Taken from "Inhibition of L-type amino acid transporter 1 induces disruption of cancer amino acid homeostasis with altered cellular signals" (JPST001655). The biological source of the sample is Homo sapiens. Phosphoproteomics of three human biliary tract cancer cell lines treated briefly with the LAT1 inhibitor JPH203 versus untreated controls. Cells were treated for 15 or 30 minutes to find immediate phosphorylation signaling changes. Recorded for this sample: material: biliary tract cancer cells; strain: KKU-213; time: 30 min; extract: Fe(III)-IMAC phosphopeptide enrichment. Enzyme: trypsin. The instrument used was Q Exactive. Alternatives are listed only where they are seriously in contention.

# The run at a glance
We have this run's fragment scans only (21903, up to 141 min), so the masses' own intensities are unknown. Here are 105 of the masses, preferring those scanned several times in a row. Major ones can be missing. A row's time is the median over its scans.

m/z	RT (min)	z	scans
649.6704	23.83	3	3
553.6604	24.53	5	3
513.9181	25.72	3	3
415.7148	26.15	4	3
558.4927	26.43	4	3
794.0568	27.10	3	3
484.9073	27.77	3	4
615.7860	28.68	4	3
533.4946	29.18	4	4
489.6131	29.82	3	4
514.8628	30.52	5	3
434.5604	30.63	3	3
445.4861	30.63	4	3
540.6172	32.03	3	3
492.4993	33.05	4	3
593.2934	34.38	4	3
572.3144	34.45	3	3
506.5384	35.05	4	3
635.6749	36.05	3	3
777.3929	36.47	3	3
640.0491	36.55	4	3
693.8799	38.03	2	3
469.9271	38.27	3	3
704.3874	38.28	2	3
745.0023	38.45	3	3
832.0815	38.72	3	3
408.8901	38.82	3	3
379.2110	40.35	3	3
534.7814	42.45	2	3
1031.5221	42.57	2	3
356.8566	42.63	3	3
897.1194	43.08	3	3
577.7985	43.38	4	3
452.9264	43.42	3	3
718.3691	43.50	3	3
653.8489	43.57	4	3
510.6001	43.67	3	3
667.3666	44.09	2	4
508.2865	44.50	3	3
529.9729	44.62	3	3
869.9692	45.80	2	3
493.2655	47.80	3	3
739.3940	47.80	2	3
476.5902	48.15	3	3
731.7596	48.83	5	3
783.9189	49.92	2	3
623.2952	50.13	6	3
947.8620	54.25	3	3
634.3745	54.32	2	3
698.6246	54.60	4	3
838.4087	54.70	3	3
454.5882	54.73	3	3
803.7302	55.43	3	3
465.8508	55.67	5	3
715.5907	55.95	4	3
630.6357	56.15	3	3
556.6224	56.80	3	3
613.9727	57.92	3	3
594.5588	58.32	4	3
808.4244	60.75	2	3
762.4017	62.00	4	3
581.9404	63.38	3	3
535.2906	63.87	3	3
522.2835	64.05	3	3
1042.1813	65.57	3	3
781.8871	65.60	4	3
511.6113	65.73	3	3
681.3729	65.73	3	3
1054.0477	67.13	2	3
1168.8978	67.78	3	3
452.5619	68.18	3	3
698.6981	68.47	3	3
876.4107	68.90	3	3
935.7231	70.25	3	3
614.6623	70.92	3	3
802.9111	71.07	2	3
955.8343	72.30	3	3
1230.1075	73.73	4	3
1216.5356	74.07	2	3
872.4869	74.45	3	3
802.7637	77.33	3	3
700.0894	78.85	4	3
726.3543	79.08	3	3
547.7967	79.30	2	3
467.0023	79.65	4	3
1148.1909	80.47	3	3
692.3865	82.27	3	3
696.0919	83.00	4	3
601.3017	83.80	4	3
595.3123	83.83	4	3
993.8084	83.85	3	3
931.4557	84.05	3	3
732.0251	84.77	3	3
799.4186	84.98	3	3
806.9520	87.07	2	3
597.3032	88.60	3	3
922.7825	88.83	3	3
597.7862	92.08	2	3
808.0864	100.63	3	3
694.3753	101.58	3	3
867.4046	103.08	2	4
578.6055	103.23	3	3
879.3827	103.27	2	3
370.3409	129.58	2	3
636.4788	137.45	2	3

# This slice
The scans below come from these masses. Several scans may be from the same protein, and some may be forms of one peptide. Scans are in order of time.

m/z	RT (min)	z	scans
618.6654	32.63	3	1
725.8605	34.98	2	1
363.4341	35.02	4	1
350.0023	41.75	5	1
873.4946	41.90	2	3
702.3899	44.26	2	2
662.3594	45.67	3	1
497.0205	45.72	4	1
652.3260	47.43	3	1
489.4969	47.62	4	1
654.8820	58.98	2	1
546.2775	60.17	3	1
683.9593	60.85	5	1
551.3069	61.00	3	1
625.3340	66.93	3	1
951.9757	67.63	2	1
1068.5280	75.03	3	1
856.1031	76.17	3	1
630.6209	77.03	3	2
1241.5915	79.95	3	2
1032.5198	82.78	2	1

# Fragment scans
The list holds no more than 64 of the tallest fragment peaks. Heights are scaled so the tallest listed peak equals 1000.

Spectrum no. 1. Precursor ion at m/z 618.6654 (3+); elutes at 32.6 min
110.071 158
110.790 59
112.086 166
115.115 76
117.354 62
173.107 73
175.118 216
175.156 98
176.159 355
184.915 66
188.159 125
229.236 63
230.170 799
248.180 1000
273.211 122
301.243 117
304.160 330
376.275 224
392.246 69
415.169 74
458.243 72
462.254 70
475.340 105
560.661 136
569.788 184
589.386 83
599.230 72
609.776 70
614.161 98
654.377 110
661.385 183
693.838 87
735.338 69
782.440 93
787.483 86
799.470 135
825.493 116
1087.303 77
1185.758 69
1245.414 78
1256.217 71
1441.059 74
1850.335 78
Putative IDs: none found

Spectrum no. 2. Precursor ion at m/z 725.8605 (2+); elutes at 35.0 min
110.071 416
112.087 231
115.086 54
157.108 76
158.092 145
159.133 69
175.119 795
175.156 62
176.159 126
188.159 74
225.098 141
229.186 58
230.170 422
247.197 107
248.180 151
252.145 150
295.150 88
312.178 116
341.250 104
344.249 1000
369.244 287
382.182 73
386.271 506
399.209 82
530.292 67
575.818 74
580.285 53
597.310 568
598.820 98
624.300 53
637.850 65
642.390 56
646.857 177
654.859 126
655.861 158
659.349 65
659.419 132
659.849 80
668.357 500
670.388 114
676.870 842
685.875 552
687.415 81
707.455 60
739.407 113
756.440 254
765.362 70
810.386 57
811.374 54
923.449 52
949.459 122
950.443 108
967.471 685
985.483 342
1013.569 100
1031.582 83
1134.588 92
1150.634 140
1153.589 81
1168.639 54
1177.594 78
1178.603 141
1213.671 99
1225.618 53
Putative IDs: {"[TMT6plex]-RPGFS[Phospho]PTSHR": "99%"}
Protein: General transcription factor 3C polypeptide 2 (GTF3C2, Q8WUA4)
Peak identities: 110.071 = immonium H, 112.087 = immonium R-NH3, 157.108 = y(1)-H2O, 158.092 = y(1)-NH3, 175.119 = y(1), 225.098 = int(SH), 230.170 = tag ion, 295.150 = y(2)-NH3, 312.178 = y(2), 382.182 = y(3)-NH3, 386.271 = b(1), 399.209 = y(3), 580.285 = y(5)-NH3, 597.310 = y(5), 659.419 = a(4), 670.388 = b(4)-NH3, 676.870 = p-H3PO4++, 687.415 = b(4), 756.440 = b(5)-H3PO4, 967.471 = y(9)-H3PO4

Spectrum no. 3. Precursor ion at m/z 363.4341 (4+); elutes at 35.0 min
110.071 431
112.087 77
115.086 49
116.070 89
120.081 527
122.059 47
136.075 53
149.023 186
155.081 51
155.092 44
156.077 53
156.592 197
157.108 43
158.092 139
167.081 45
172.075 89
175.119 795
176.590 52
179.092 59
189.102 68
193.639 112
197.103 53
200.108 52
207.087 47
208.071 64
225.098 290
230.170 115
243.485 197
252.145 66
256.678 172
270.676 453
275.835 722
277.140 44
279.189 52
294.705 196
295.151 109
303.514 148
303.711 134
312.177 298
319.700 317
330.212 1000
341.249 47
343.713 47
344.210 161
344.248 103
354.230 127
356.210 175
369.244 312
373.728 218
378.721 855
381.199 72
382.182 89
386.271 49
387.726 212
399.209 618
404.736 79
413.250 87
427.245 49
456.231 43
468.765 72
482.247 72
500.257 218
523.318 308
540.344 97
The same neutral mass as scan 2, at another charge and at about the same time. Shared peaks include that scan's b(1), y(1), y(2) and y(3).
Putative IDs: {"[TMT6plex]-RPGFS[Phospho]PTSHR": "99%"}
Protein: General transcription factor 3C polypeptide 2 (GTF3C2, Q8WUA4)
Peak identities: 110.071 = immonium H, 112.087 = immonium R-NH3, 120.081 = immonium F, 155.081 = int(PG), 156.592 = y(2)++, 157.108 = y(1)-H2O, 158.092 = y(1)-NH3, 175.119 = y(1), 193.639 = b(1)++, 197.103 = int(SH-CO), 200.108 = y(3)++, 207.087 = int(SH-H2O), 225.098 = int(SH), 230.170 = tag ion, 270.676 = b(3)++, 295.151 = y(2)-NH3, 312.177 = y(2), 344.210 = b(4)++, 378.721 = b(5)-H3PO4++, 381.199 = y(3)-H2O, 382.182 = y(3)-NH3, 386.271 = b(1), 399.209 = y(3), 427.245 = b(6)-H3PO4++, 482.247 = y(4)-H2O, 500.257 = y(4), 523.318 = b(3)-NH3, 540.344 = b(3)

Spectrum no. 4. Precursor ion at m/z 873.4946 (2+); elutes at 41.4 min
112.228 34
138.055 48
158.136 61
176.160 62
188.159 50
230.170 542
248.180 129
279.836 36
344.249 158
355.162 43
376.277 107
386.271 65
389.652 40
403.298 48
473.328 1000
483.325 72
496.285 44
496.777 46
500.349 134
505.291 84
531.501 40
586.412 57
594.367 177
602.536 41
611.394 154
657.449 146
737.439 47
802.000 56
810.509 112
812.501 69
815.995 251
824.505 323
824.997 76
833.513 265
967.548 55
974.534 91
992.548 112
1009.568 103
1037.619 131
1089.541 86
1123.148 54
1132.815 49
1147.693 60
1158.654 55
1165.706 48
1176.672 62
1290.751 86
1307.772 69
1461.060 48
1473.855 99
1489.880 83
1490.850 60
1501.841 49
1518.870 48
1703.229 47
Putative IDs: {"[TMT6plex]-RRS[Phospho]PPADAIPK[TMT6plex]": "99%"}
Protein: Isoform 2 of Regulator of chromosome condensation (RCC1, P18754-2) (or a close relative)
Peak identities: 230.170 = tag ion, 355.162 = int(PADA), 376.277 = y(1), 386.271 = b(1), 473.328 = y(2), 496.285 = b(7)-H3PO4++, 586.412 = y(3), 611.394 = b(3)-H3PO4, 657.449 = y(4), 824.505 = p-H3PO4++, 1037.619 = y(8), 1089.541 = b(7)

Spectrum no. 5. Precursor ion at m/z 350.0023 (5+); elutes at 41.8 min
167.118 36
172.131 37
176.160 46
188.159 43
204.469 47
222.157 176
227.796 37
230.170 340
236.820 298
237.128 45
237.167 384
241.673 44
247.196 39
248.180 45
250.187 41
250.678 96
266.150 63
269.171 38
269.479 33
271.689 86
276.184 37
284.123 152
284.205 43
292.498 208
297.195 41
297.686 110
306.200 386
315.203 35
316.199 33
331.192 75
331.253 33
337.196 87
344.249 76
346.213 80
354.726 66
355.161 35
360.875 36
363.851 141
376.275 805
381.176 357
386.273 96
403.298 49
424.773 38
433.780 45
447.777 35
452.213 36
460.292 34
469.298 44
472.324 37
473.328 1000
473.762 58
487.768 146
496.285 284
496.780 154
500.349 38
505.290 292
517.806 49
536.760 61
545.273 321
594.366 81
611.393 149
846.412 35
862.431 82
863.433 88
Same neutral mass as scan 4, in a different charge state and at about the same time. Shared peaks include scan 4's b(1), y(1) and y(2).
Putative IDs: {"[TMT6plex]-RRS[Phospho]PPADAIPK[TMT6plex]": "99%"}
Protein: Isoform 2 of Regulator of chromosome condensation (RCC1, P18754-2) (or a close relative)
Peak identities: 230.170 = tag ion, 237.128 = b(3)+++, 237.167 = y(2)++, 266.150 = int(PPA), 269.479 = b(4)+++, 271.689 = b(2)++, 284.123 = int(PAD), 306.200 = b(3)-H3PO4++, 354.726 = b(4)-H3PO4++, 355.161 = int(PADA), 363.851 = b(7)+++, 376.275 = y(1), 381.176 = int(PPAD), 386.273 = b(1), 452.213 = int(PPADA), 473.328 = y(2), 496.285 = b(7)-H3PO4++, 536.760 = b(7)-NH3++, 545.273 = b(7)++, 611.393 = b(3)-H3PO4

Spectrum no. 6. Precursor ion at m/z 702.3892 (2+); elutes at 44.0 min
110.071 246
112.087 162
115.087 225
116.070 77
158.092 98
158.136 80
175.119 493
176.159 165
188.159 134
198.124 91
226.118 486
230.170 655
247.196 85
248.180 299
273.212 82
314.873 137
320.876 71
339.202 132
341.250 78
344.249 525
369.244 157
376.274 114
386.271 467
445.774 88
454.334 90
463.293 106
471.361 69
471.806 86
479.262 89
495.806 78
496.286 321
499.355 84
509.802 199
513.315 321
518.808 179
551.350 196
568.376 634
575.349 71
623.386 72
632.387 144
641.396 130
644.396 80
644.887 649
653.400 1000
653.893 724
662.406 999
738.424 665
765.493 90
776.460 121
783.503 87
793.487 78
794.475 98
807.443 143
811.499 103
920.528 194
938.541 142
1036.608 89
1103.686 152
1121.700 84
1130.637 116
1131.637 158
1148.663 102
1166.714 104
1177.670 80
Putative IDs: {"[TMT6plex]-RLS[Phospho]PQPQIR": "99%"}
Protein: Coiled-coil domain-containing protein 14 (CCDC14, Q49A88)
Peak identities: 112.087 = immonium R-NH3, 158.092 = y(1)-NH3, 175.119 = y(1), 230.170 = tag ion, 339.202 = int(PQI), 386.271 = b(1), 445.774 = b(6)-H3PO4++, 471.361 = a(2), 496.286 = y(4)-NH3, 499.355 = b(2), 509.802 = b(7)-H3PO4++, 513.315 = y(4), 568.376 = b(3)-H3PO4, 653.400 = p-H3PO4++, 738.424 = y(6), 793.487 = b(5)-H3PO4, 807.443 = y(7)-H3PO4, 920.528 = y(8)-H3PO4

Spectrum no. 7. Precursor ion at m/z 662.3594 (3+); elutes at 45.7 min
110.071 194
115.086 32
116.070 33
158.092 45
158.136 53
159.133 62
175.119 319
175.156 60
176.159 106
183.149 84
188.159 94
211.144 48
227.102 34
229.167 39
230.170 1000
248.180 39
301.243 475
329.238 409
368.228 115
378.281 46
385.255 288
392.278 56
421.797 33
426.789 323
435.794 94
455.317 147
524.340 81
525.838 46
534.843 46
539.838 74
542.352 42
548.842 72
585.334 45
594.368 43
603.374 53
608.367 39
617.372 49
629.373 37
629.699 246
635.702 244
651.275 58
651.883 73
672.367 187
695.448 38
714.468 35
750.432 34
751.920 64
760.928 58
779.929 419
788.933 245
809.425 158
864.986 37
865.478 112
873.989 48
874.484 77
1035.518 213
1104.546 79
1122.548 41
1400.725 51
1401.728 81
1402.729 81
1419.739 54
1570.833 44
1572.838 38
Putative IDs: {"[TMT6plex]-VPK[TMT6plex]S[Phospho]PEHSAEPIR": "99%"}
Protein: Kinase D-interacting substrate of 220 kDa (KIDINS220, Q9ULH0)
Peak identities: 110.071 = immonium H, 158.092 = y(1)-NH3, 175.119 = y(1), 183.149 = int(PI-CO), 211.144 = int(PI), 227.102 = int(PE), 230.170 = tag ion, 301.243 = a(1), 329.238 = b(1), 368.228 = y(3)-NH3, 385.255 = y(3), 392.278 = b(3)++, 426.789 = b(4)-H3PO4++, 455.317 = int(PK[TMT6plex]), 539.838 = b(6)-H3PO4++, 585.334 = y(5), 608.367 = b(7)-H3PO4++, 629.699 = p-H3PO4+++, 651.275 = int(PEHSAE), 651.883 = b(8)-H3PO4++, 672.367 = y(6), 751.920 = b(10)-H3PO4++, 779.929 = y(12)-H3PO4++, 809.425 = y(7), 1035.518 = y(9), 1104.546 = y(10)-H3PO4, 1400.725 = b(8), 1401.728 = b(8) iso1, 1402.729 = b(8) iso2

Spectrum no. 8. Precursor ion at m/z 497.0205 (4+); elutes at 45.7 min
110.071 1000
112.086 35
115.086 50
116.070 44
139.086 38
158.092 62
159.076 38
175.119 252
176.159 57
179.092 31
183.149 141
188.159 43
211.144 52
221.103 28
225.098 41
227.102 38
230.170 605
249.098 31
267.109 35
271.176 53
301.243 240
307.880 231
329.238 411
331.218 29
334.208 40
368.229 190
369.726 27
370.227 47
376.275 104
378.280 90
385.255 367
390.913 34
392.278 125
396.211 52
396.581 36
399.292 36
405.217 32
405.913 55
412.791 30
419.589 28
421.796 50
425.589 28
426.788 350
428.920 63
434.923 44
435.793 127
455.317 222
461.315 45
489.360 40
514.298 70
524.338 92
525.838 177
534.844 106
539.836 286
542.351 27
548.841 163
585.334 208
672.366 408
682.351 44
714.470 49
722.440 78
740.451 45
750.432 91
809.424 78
The same neutral mass as scan 7, at another charge and at about the same time. Recurring here: that scan's b(1), b(3)++, y(1), y(3), y(5), y(6) and y(7).
Putative IDs: {"[TMT6plex]-VPK[TMT6plex]S[Phospho]PEHSAEPIR": "99%"}
Protein: Kinase D-interacting substrate of 220 kDa (KIDINS220, Q9ULH0)
Peak identities: 110.071 = immonium H, 112.086 = immonium R-NH3, 158.092 = y(1)-NH3, 159.076 = int(SA), 175.119 = y(1), 183.149 = int(PI-CO), 211.144 = int(PI), 225.098 = int(HS), 227.102 = int(PE), 230.170 = tag ion, 249.098 = int(EH-H2O), 267.109 = int(EH), 271.176 = y(2)-NH3, 301.243 = a(1), 329.238 = b(1), 368.229 = y(3)-NH3, 385.255 = y(3), 392.278 = b(3)++, 396.211 = y(7)-H2O++, 405.217 = y(7)++, 426.788 = b(4)-H3PO4++, 455.317 = int(PK[TMT6plex]), 514.298 = y(4), 539.836 = b(6)-H3PO4++, 585.334 = y(5), 672.366 = y(6), 809.424 = y(7)

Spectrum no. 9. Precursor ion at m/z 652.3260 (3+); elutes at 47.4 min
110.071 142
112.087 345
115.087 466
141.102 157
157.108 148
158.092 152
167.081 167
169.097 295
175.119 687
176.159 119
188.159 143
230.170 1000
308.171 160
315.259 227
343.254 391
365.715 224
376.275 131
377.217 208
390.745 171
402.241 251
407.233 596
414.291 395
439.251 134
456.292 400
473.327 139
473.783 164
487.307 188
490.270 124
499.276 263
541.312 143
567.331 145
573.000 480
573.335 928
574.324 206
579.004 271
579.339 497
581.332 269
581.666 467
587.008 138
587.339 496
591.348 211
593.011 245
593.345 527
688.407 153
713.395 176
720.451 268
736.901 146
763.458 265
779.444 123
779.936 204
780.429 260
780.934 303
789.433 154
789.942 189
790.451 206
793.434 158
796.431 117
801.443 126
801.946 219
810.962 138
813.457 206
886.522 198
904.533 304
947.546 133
Putative IDs: {"[TMT6plex]-LAC[Carbamidomethyl]RT[Phospho]PS[Phospho]PARPALR": "99%"}
Protein: DNA replication factor Cdt1 (CDT1, Q9H211)
Peak identities: 112.087 = immonium R-NH3, 157.108 = y(1)-H2O, 158.092 = y(1)-NH3, 175.119 = y(1), 230.170 = tag ion, 315.259 = a(1), 343.254 = b(1), 365.715 = b(4)++, 390.745 = y(7)++, 407.233 = b(5)-H3PO4++, 414.291 = b(2), 456.292 = y(4), 473.783 = y(9)-H3PO4++, 574.324 = b(3), 713.395 = b(4)-NH3, 763.458 = y(7)-NH3, 813.457 = b(5)-H3PO4

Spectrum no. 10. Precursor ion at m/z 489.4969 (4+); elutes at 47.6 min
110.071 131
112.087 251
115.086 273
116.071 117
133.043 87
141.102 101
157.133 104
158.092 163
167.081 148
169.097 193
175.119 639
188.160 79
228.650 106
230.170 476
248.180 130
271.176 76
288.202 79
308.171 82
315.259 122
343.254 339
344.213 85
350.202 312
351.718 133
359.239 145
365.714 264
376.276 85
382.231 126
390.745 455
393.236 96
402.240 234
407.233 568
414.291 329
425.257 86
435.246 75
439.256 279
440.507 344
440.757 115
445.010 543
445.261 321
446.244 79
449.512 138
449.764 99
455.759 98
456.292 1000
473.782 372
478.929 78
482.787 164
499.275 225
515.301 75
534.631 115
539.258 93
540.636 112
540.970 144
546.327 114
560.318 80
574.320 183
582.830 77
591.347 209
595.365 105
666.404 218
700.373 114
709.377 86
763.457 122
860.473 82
The same neutral mass as scan 9, in a different charge state and at about the same time. Recurring here: scan 9's b(1), b(2), b(3), b(4)++, y(1), y(4) and y(7)++.
Putative IDs: {"[TMT6plex]-LAC[Carbamidomethyl]RT[Phospho]PS[Phospho]PARPALR": "99%"}
Protein: DNA replication factor Cdt1 (CDT1, Q9H211)
Peak identities: 112.087 = immonium R-NH3, 133.043 = immonium C(cam), 141.102 = int(PA-CO), 158.092 = y(1)-NH3, 169.097 = int(PA), 175.119 = y(1), 228.650 = y(4)++, 230.170 = tag ion, 271.176 = y(2)-NH3, 288.202 = y(2), 315.259 = a(1), 343.254 = b(1), 359.239 = y(3), 365.714 = b(4)++, 382.231 = y(7)-NH3++, 390.745 = y(7)++, 407.233 = b(5)-H3PO4++, 414.291 = b(2), 425.257 = y(8)-H3PO4++, 455.759 = b(6)-H3PO4++, 456.292 = y(4), 473.782 = y(9)-H3PO4++, 539.258 = b(7)-H3PO4++, 546.327 = a(3), 574.320 = b(3), 595.365 = y(5)-NH3, 666.404 = y(6)-NH3, 763.457 = y(7)-NH3

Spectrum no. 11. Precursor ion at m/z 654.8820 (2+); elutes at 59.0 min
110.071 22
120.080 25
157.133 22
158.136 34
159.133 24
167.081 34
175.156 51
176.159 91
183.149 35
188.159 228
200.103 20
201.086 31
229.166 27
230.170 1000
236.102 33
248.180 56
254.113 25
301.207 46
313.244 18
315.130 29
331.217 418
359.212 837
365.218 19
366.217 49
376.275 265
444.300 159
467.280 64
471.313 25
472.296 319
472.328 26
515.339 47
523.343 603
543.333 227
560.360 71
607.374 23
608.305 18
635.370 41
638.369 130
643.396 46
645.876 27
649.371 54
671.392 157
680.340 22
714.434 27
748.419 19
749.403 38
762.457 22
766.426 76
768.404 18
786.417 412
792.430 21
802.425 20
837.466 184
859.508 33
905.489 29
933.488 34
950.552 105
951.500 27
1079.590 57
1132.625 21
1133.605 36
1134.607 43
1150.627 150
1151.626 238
Putative IDs: {"[TMT6plex]-EIAQDFK[TMT6plex]": "99%"}
Protein: Histone H3.3 (H3-3A, P84243) (or a close relative)
Peak identities: 120.080 = immonium F, 200.103 = int(AQ), 230.170 = tag ion, 315.130 = int(AQD), 331.217 = a(1), 359.212 = b(1), 376.275 = y(1), 444.300 = a(2), 472.296 = b(2), 515.339 = a(3), 523.343 = y(2), 543.333 = b(3), 638.369 = y(3), 643.396 = a(4), 645.876 = p-H2O++, 671.392 = b(4), 748.419 = y(4)-H2O, 749.403 = y(4)-NH3, 766.426 = y(4), 768.404 = b(5)-H2O, 786.417 = b(5), 837.466 = y(5), 905.489 = a(6), 933.488 = b(6), 950.552 = y(6)

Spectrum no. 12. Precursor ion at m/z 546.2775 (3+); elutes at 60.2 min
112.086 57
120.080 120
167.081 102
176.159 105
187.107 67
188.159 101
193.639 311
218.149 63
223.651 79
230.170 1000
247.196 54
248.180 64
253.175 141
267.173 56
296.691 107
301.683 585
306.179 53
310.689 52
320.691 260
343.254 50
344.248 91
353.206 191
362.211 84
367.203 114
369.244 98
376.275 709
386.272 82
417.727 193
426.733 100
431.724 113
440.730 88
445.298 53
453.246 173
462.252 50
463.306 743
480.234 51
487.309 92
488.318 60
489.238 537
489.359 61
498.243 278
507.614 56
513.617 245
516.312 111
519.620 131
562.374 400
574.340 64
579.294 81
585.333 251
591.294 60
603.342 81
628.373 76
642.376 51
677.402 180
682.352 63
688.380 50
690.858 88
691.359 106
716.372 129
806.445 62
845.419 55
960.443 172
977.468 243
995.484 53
Putative IDs: {"[TMT6plex]-RFS[Phospho]MEDVSK[TMT6plex]": "99%"}
Protein: Cyclin-dependent kinase 18 (CDK18, Q07002)
Peak identities: 112.086 = immonium R-NH3, 120.080 = immonium F, 187.107 = int(VS), 193.639 = b(1)++, 230.170 = tag ion, 267.173 = b(2)++, 301.683 = b(3)-H3PO4++, 367.203 = b(4)-H3PO4++, 376.275 = y(1), 386.272 = b(1), 431.724 = b(5)-H3PO4++, 445.298 = y(2)-H2O, 463.306 = y(2), 489.238 = b(6)-H3PO4++, 513.617 = p-H3PO4+++, 516.312 = b(2)-NH3, 562.374 = y(3), 677.402 = y(4), 806.445 = y(5), 977.468 = b(6)-H3PO4

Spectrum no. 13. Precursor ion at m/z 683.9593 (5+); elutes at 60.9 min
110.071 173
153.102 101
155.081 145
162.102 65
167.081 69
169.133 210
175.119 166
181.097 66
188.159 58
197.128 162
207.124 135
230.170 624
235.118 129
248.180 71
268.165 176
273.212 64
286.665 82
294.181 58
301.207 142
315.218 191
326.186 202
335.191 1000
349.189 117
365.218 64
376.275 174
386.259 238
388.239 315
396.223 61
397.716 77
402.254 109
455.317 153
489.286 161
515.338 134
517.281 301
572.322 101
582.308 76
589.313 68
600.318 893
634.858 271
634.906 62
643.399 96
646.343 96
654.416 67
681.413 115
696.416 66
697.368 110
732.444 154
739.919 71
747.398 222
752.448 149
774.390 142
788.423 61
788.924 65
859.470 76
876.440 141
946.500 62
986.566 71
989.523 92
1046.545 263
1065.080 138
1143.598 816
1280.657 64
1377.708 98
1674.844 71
Putative IDs: {"[TMT6plex]-ASET[Phospho]PPPVAQPK[TMT6plex]PEAPHPGLETTLQER": "99%"}
Protein: Coiled-coil and C2 domain-containing protein 1A (CC2D1A, Q6P1N0)
Peak identities: 110.071 = immonium H, 155.081 = int(PG), 169.133 = int(PV-CO), 175.119 = y(1), 197.128 = int(PV), 207.124 = int(PH-CO), 230.170 = tag ion, 235.118 = int(PH), 268.165 = int(PVA), 273.212 = a(1), 294.181 = int(PPV), 301.207 = b(1), 365.218 = int(PPVA), 388.239 = b(2), 396.223 = int(PVAQ), 455.317 = int(PK[TMT6plex]), 489.286 = a(3), 517.281 = b(3), 600.318 = b(4)-H3PO4, 654.416 = int(AQPK[TMT6plex]), 681.413 = int(PK[TMT6plex]PE), 697.368 = b(5)-H3PO4, 747.398 = y(6), 752.448 = int(PK[TMT6plex]PEA), 876.440 = y(7), 989.523 = y(8), 1046.545 = y(9), 1065.080 = y(17)++, 1143.598 = y(10), 1280.657 = y(11), 1377.708 = y(12), 1674.844 = y(15)

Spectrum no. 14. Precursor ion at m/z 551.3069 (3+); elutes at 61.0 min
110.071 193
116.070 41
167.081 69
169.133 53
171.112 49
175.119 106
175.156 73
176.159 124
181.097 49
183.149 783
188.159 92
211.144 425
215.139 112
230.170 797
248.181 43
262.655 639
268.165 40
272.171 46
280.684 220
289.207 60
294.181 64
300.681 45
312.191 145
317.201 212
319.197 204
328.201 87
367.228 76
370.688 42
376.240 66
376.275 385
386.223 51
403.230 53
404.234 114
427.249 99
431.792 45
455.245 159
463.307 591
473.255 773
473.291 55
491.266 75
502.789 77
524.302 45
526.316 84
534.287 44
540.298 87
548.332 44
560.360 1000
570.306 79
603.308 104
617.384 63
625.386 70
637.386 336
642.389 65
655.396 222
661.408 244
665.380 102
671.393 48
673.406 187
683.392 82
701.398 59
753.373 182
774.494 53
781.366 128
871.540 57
Putative IDs: {"[TMT6plex]-SSS[Phospho]PIPLTPSK[TMT6plex]": "98%"}
Protein: MSL complex subunit 3 (MSL3, Q8N5Y2)
Peak identities: 230.170 = tag ion, 272.171 = y(3)-NH3++, 280.684 = y(3)++, 289.207 = a(1), 294.181 = int(PLT-H2O), 312.191 = int(PLT), 317.201 = b(1), 376.240 = a(2), 376.275 = y(1), 386.223 = b(2)-H2O, 404.234 = b(2), 463.307 = y(2), 473.255 = b(3)-H3PO4, 560.360 = y(3), 570.306 = b(4)-H3PO4, 661.408 = y(4), 683.392 = b(5)-H3PO4, 753.373 = a(5), 774.494 = y(5), 781.366 = b(5), 871.540 = y(6)

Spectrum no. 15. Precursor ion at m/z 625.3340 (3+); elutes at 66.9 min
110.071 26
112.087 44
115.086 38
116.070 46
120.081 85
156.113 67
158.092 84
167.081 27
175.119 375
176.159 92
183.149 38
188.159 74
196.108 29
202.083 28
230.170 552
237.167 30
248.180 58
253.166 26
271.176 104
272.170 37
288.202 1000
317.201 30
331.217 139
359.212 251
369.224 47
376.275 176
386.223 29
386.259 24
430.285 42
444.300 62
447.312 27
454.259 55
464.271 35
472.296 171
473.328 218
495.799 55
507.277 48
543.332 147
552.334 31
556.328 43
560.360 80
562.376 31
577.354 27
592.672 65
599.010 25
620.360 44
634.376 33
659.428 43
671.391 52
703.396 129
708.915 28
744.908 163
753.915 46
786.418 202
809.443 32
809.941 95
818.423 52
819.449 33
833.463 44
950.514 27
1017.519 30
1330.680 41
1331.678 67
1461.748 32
Relative to scan 11, this peptide measures about 565.23 Da heavier. Shared peaks include scan 11's b(1), b(2), b(3), b(4) and b(5).
Putative IDs: {"[TMT6plex]-EIAQDFK[TMT6plex]T[Phospho]DLR": "99%"}
Protein: Histone H3.3 (H3-3A, P84243) (or a close relative)
Peak identities: 112.087 = immonium R-NH3, 120.081 = immonium F, 158.092 = y(1)-NH3, 175.119 = y(1), 230.170 = tag ion, 271.176 = y(2)-NH3, 288.202 = y(2), 331.217 = a(1), 359.212 = b(1), 444.300 = a(2), 472.296 = b(2), 495.799 = y(6)-H3PO4++, 543.332 = b(3), 592.672 = p-H3PO4+++, 620.360 = int(DFK[TMT6plex]), 671.391 = b(4), 744.908 = b(9)-H3PO4++, 786.418 = b(5)

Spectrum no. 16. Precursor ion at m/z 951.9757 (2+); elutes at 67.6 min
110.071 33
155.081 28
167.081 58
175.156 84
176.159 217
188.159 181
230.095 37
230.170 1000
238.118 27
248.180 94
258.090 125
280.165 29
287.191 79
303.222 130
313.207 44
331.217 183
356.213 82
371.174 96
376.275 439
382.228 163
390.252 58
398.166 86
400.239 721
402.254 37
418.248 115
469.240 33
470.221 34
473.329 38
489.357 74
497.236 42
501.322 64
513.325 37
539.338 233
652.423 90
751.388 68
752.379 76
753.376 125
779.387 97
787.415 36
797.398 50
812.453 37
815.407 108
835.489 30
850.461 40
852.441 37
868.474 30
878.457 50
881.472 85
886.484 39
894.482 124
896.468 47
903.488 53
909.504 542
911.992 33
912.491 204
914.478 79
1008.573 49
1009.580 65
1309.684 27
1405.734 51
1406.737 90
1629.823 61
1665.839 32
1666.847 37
Putative IDs: {"[TMT6plex]-TS[Phospho]PGGGEVPC[Carbamidomethyl]LYK[TMT6plex]": "90%"}
Protein: Uncharacterized protein C6orf132 (C6orf132, Q5T0Z8)
Peak identities: 230.170 = tag ion, 303.222 = a(1), 331.217 = b(1), 371.174 = int(PC[Carbamidomethyl]L), 376.275 = y(1), 398.166 = int(PGGGE), 400.239 = b(2)-H3PO4, 470.221 = a(2), 497.236 = int(PGGGEV), 539.338 = y(2), 652.423 = y(3), 797.398 = b(7)-H3PO4, 812.453 = y(4), 896.468 = b(8)-H3PO4, 909.504 = y(5), 1008.573 = y(6), 1405.734 = y(11)

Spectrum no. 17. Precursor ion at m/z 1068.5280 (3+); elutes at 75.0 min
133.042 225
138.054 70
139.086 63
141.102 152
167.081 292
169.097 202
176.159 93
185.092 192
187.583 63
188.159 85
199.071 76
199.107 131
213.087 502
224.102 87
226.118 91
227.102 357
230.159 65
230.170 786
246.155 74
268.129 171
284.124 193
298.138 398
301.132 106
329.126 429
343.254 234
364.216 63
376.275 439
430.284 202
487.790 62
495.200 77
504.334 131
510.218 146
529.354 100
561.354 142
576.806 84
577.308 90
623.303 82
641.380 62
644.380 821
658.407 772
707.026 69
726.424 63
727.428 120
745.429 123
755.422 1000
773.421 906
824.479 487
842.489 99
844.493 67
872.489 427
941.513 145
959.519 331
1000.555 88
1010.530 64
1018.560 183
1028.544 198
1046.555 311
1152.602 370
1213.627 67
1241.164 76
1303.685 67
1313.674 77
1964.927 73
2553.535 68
Putative IDs: {"[TMT6plex]-LSVDEVSSPSTPEAPDIPAC[Carbamidomethyl]PS[Phospho]PGQK[TMT6plex]": "99%"}
Protein: DNA replication factor Cdt1 (CDT1, Q9H211)
Peak identities: 133.042 = immonium C(cam), 141.102 = int(AP-CO), 167.081 = int(SP-H2O), 169.097 = int(AP), 185.092 = int(SP), 199.107 = int(TP), 213.087 = int(PD), 227.102 = int(PE), 230.170 = tag ion, 284.124 = int(APD), 298.138 = int(PEA), 329.126 = int(PAC[Carbamidomethyl]), 343.254 = b(1), 364.216 = y(5)-H3PO4++, 376.275 = y(1), 430.284 = b(2), 504.334 = y(2), 510.218 = int(PEAPD), 529.354 = b(3), 561.354 = y(3), 576.806 = y(9)-H3PO4++, 577.308 = y(9)-H3PO4++ iso1, 623.303 = int(PEAPDI), 641.380 = y(4)-NH3, 644.380 = b(4), 658.407 = y(4), 727.428 = y(5)-H3PO4, 745.429 = a(5), 773.421 = b(5), 824.479 = y(6)-H3PO4, 844.493 = a(6), 872.489 = b(6), 941.513 = b(7)-H2O, 959.519 = b(7), 1018.560 = a(8), 1028.544 = b(8)-H2O, 1046.555 = b(8), 1152.602 = y(9)-H3PO4, 1313.674 = b(11)-H2O

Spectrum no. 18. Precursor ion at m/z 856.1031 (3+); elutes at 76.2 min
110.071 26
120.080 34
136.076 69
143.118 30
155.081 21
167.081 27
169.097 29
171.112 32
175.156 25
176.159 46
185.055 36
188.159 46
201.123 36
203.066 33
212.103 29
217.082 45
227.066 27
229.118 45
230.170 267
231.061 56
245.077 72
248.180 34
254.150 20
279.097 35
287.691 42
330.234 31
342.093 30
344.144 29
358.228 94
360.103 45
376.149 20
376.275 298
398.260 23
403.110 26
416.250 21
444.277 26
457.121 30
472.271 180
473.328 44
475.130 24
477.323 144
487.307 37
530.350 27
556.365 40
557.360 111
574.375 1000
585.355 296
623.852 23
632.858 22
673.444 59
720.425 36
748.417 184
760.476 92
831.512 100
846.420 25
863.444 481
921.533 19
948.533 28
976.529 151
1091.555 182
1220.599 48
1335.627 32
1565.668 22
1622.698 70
Putative IDs: {"[TMT6plex]-QNLYDLDEDDDGIASVPTK[TMT6plex]": "99%"}
Protein: Polymerase delta-interacting protein 3 (POLDIP3, Q9BY77)
Peak identities: 136.076 = immonium Y, 143.118 = int(GI-CO), 171.112 = int(GI), 201.123 = int(DL-CO), 203.066 = int(DD-CO), 217.082 = int(DE-CO), 227.066 = int(DE-H2O), 229.118 = int(DL), 230.170 = tag ion, 231.061 = int(DD), 245.077 = int(DE), 279.097 = int(YD), 287.691 = y(3)++, 330.234 = a(1), 342.093 = int(DED-H2O), 344.144 = int(DLD), 358.228 = b(1), 360.103 = int(DED), 376.275 = y(1), 403.110 = int(DDDG), 444.277 = a(2), 472.271 = b(2), 475.130 = int(DEDD), 477.323 = y(2), 556.365 = y(3)-H2O, 557.360 = a(3), 574.375 = y(3), 585.355 = b(3), 673.444 = y(4), 720.425 = a(4), 748.417 = b(4), 760.476 = y(5), 831.512 = y(6), 846.420 = b(5)-NH3, 863.444 = b(5), 948.533 = a(6), 976.529 = b(6), 1091.555 = b(7), 1220.599 = b(8), 1335.627 = b(9), 1565.668 = b(11), 1622.698 = b(12)

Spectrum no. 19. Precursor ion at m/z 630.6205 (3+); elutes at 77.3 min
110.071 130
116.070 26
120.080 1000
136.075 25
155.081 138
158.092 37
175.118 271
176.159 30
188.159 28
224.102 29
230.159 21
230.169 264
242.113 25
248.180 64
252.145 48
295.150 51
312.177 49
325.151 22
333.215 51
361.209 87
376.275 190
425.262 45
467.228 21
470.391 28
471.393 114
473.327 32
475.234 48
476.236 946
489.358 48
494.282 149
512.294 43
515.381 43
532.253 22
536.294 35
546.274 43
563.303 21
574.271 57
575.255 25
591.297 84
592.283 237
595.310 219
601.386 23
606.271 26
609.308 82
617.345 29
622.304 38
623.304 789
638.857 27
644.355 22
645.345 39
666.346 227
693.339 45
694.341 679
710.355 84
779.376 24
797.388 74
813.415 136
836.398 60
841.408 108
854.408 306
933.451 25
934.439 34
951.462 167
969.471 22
Putative IDs: unidentified

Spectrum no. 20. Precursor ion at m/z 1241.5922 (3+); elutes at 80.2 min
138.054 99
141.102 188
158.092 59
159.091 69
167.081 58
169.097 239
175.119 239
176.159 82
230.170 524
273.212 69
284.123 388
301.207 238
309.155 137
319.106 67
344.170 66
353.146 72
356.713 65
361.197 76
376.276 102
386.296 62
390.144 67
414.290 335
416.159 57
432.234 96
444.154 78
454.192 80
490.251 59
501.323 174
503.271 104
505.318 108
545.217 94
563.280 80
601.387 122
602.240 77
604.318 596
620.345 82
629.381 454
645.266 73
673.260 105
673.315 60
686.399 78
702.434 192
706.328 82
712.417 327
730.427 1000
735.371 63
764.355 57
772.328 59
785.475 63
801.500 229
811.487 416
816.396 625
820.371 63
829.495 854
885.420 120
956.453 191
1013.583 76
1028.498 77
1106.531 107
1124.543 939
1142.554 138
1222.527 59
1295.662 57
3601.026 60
Putative IDs: none found

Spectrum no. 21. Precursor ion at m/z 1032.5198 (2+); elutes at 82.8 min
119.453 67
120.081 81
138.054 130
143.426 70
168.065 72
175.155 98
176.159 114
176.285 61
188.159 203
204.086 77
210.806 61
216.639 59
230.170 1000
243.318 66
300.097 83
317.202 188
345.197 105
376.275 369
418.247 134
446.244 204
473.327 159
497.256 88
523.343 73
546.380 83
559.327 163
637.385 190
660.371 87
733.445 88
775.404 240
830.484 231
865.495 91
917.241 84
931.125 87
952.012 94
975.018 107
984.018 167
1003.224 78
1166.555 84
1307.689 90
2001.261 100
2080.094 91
Putative IDs: {"[TMT6plex]-SELTDS[Phospho]ASVLDNFK[TMT6plex]": "70%", "[TMT6plex]-SELTDSAS[Phospho]VLDNFK[TMT6plex]": "30%"}
The peaks do not settle the modification site.
Protein: Striatin (STRN, O43815)
Peak identities (best match): 120.081 = immonium F, 230.170 = tag ion, 317.202 = b(1), 376.275 = y(1), 418.247 = a(2), 446.244 = b(2), 523.343 = y(2), 559.327 = b(3), 637.385 = y(3), 660.371 = b(4), 775.404 = b(5), 865.495 = y(5)

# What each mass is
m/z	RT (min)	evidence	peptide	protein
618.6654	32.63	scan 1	unknown	-
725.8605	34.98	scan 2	[TMT6plex]-RPGFS[Phospho]PTSHR	GTF3C2
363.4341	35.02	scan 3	[TMT6plex]-RPGFS[Phospho]PTSHR	GTF3C2
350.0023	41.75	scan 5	[TMT6plex]-RRS[Phospho]PPADAIPK[TMT6plex]	RCC1 (or a close relative)
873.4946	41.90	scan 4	[TMT6plex]-RRS[Phospho]PPADAIPK[TMT6plex]	RCC1 (or a close relative)
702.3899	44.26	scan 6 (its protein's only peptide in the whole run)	[TMT6plex]-RLS[Phospho]PQPQIR	CCDC14 (rests on one peptide)
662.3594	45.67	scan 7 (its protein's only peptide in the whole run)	[TMT6plex]-VPK[TMT6plex]S[Phospho]PEHSAEPIR	KIDINS220 (rests on one peptide)
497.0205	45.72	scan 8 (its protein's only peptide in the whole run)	[TMT6plex]-VPK[TMT6plex]S[Phospho]PEHSAEPIR	KIDINS220 (rests on one peptide)
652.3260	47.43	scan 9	[TMT6plex]-LAC[Carbamidomethyl]RT[Phospho]PS[Phospho]PARPALR	CDT1
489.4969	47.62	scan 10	[TMT6plex]-LAC[Carbamidomethyl]RT[Phospho]PS[Phospho]PARPALR	CDT1
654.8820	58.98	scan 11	[TMT6plex]-EIAQDFK[TMT6plex]	H3-3A (or a close relative)
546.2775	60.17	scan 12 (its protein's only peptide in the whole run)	[TMT6plex]-RFS[Phospho]MEDVSK[TMT6plex]	CDK18 (rests on one peptide)
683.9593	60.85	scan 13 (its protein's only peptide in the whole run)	[TMT6plex]-ASET[Phospho]PPPVAQPK[TMT6plex]PEAPHPGLETTLQER	CC2D1A (rests on one peptide)
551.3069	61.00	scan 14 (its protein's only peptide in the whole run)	[TMT6plex]-SSS[Phospho]PIPLTPSK[TMT6plex]	MSL3 (rests on one peptide)
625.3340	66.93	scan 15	[TMT6plex]-EIAQDFK[TMT6plex]T[Phospho]DLR	H3-3A (or a close relative)
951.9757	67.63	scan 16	[TMT6plex]-TS[Phospho]PGGGEVPC[Carbamidomethyl]LYK[TMT6plex]	C6orf132
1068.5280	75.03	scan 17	[TMT6plex]-LSVDEVSSPSTPEAPDIPAC[Carbamidomethyl]PS[Phospho]PGQK[TMT6plex]	CDT1
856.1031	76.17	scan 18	[TMT6plex]-QNLYDLDEDDDGIASVPTK[TMT6plex]	POLDIP3
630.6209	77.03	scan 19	unknown	-
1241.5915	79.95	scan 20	unknown	-
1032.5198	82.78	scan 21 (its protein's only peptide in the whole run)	[TMT6plex]-SELTDS[Phospho]ASVLDNFK[TMT6plex] (site uncertain)	STRN (rests on one peptide)

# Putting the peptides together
- Scans 9, 10 and 17: 2 peptides of DNA replication factor Cdt1 (CDT1, Q9H211). These scans cover residues 25-38 and 72-97 of its 546 residues.
- Scans 11 and 15: 2 peptides of Histone H3.3 (H3-3A, P84243). These scans cover residues 74-84 of its 136 residues. Each could also come from a close relative.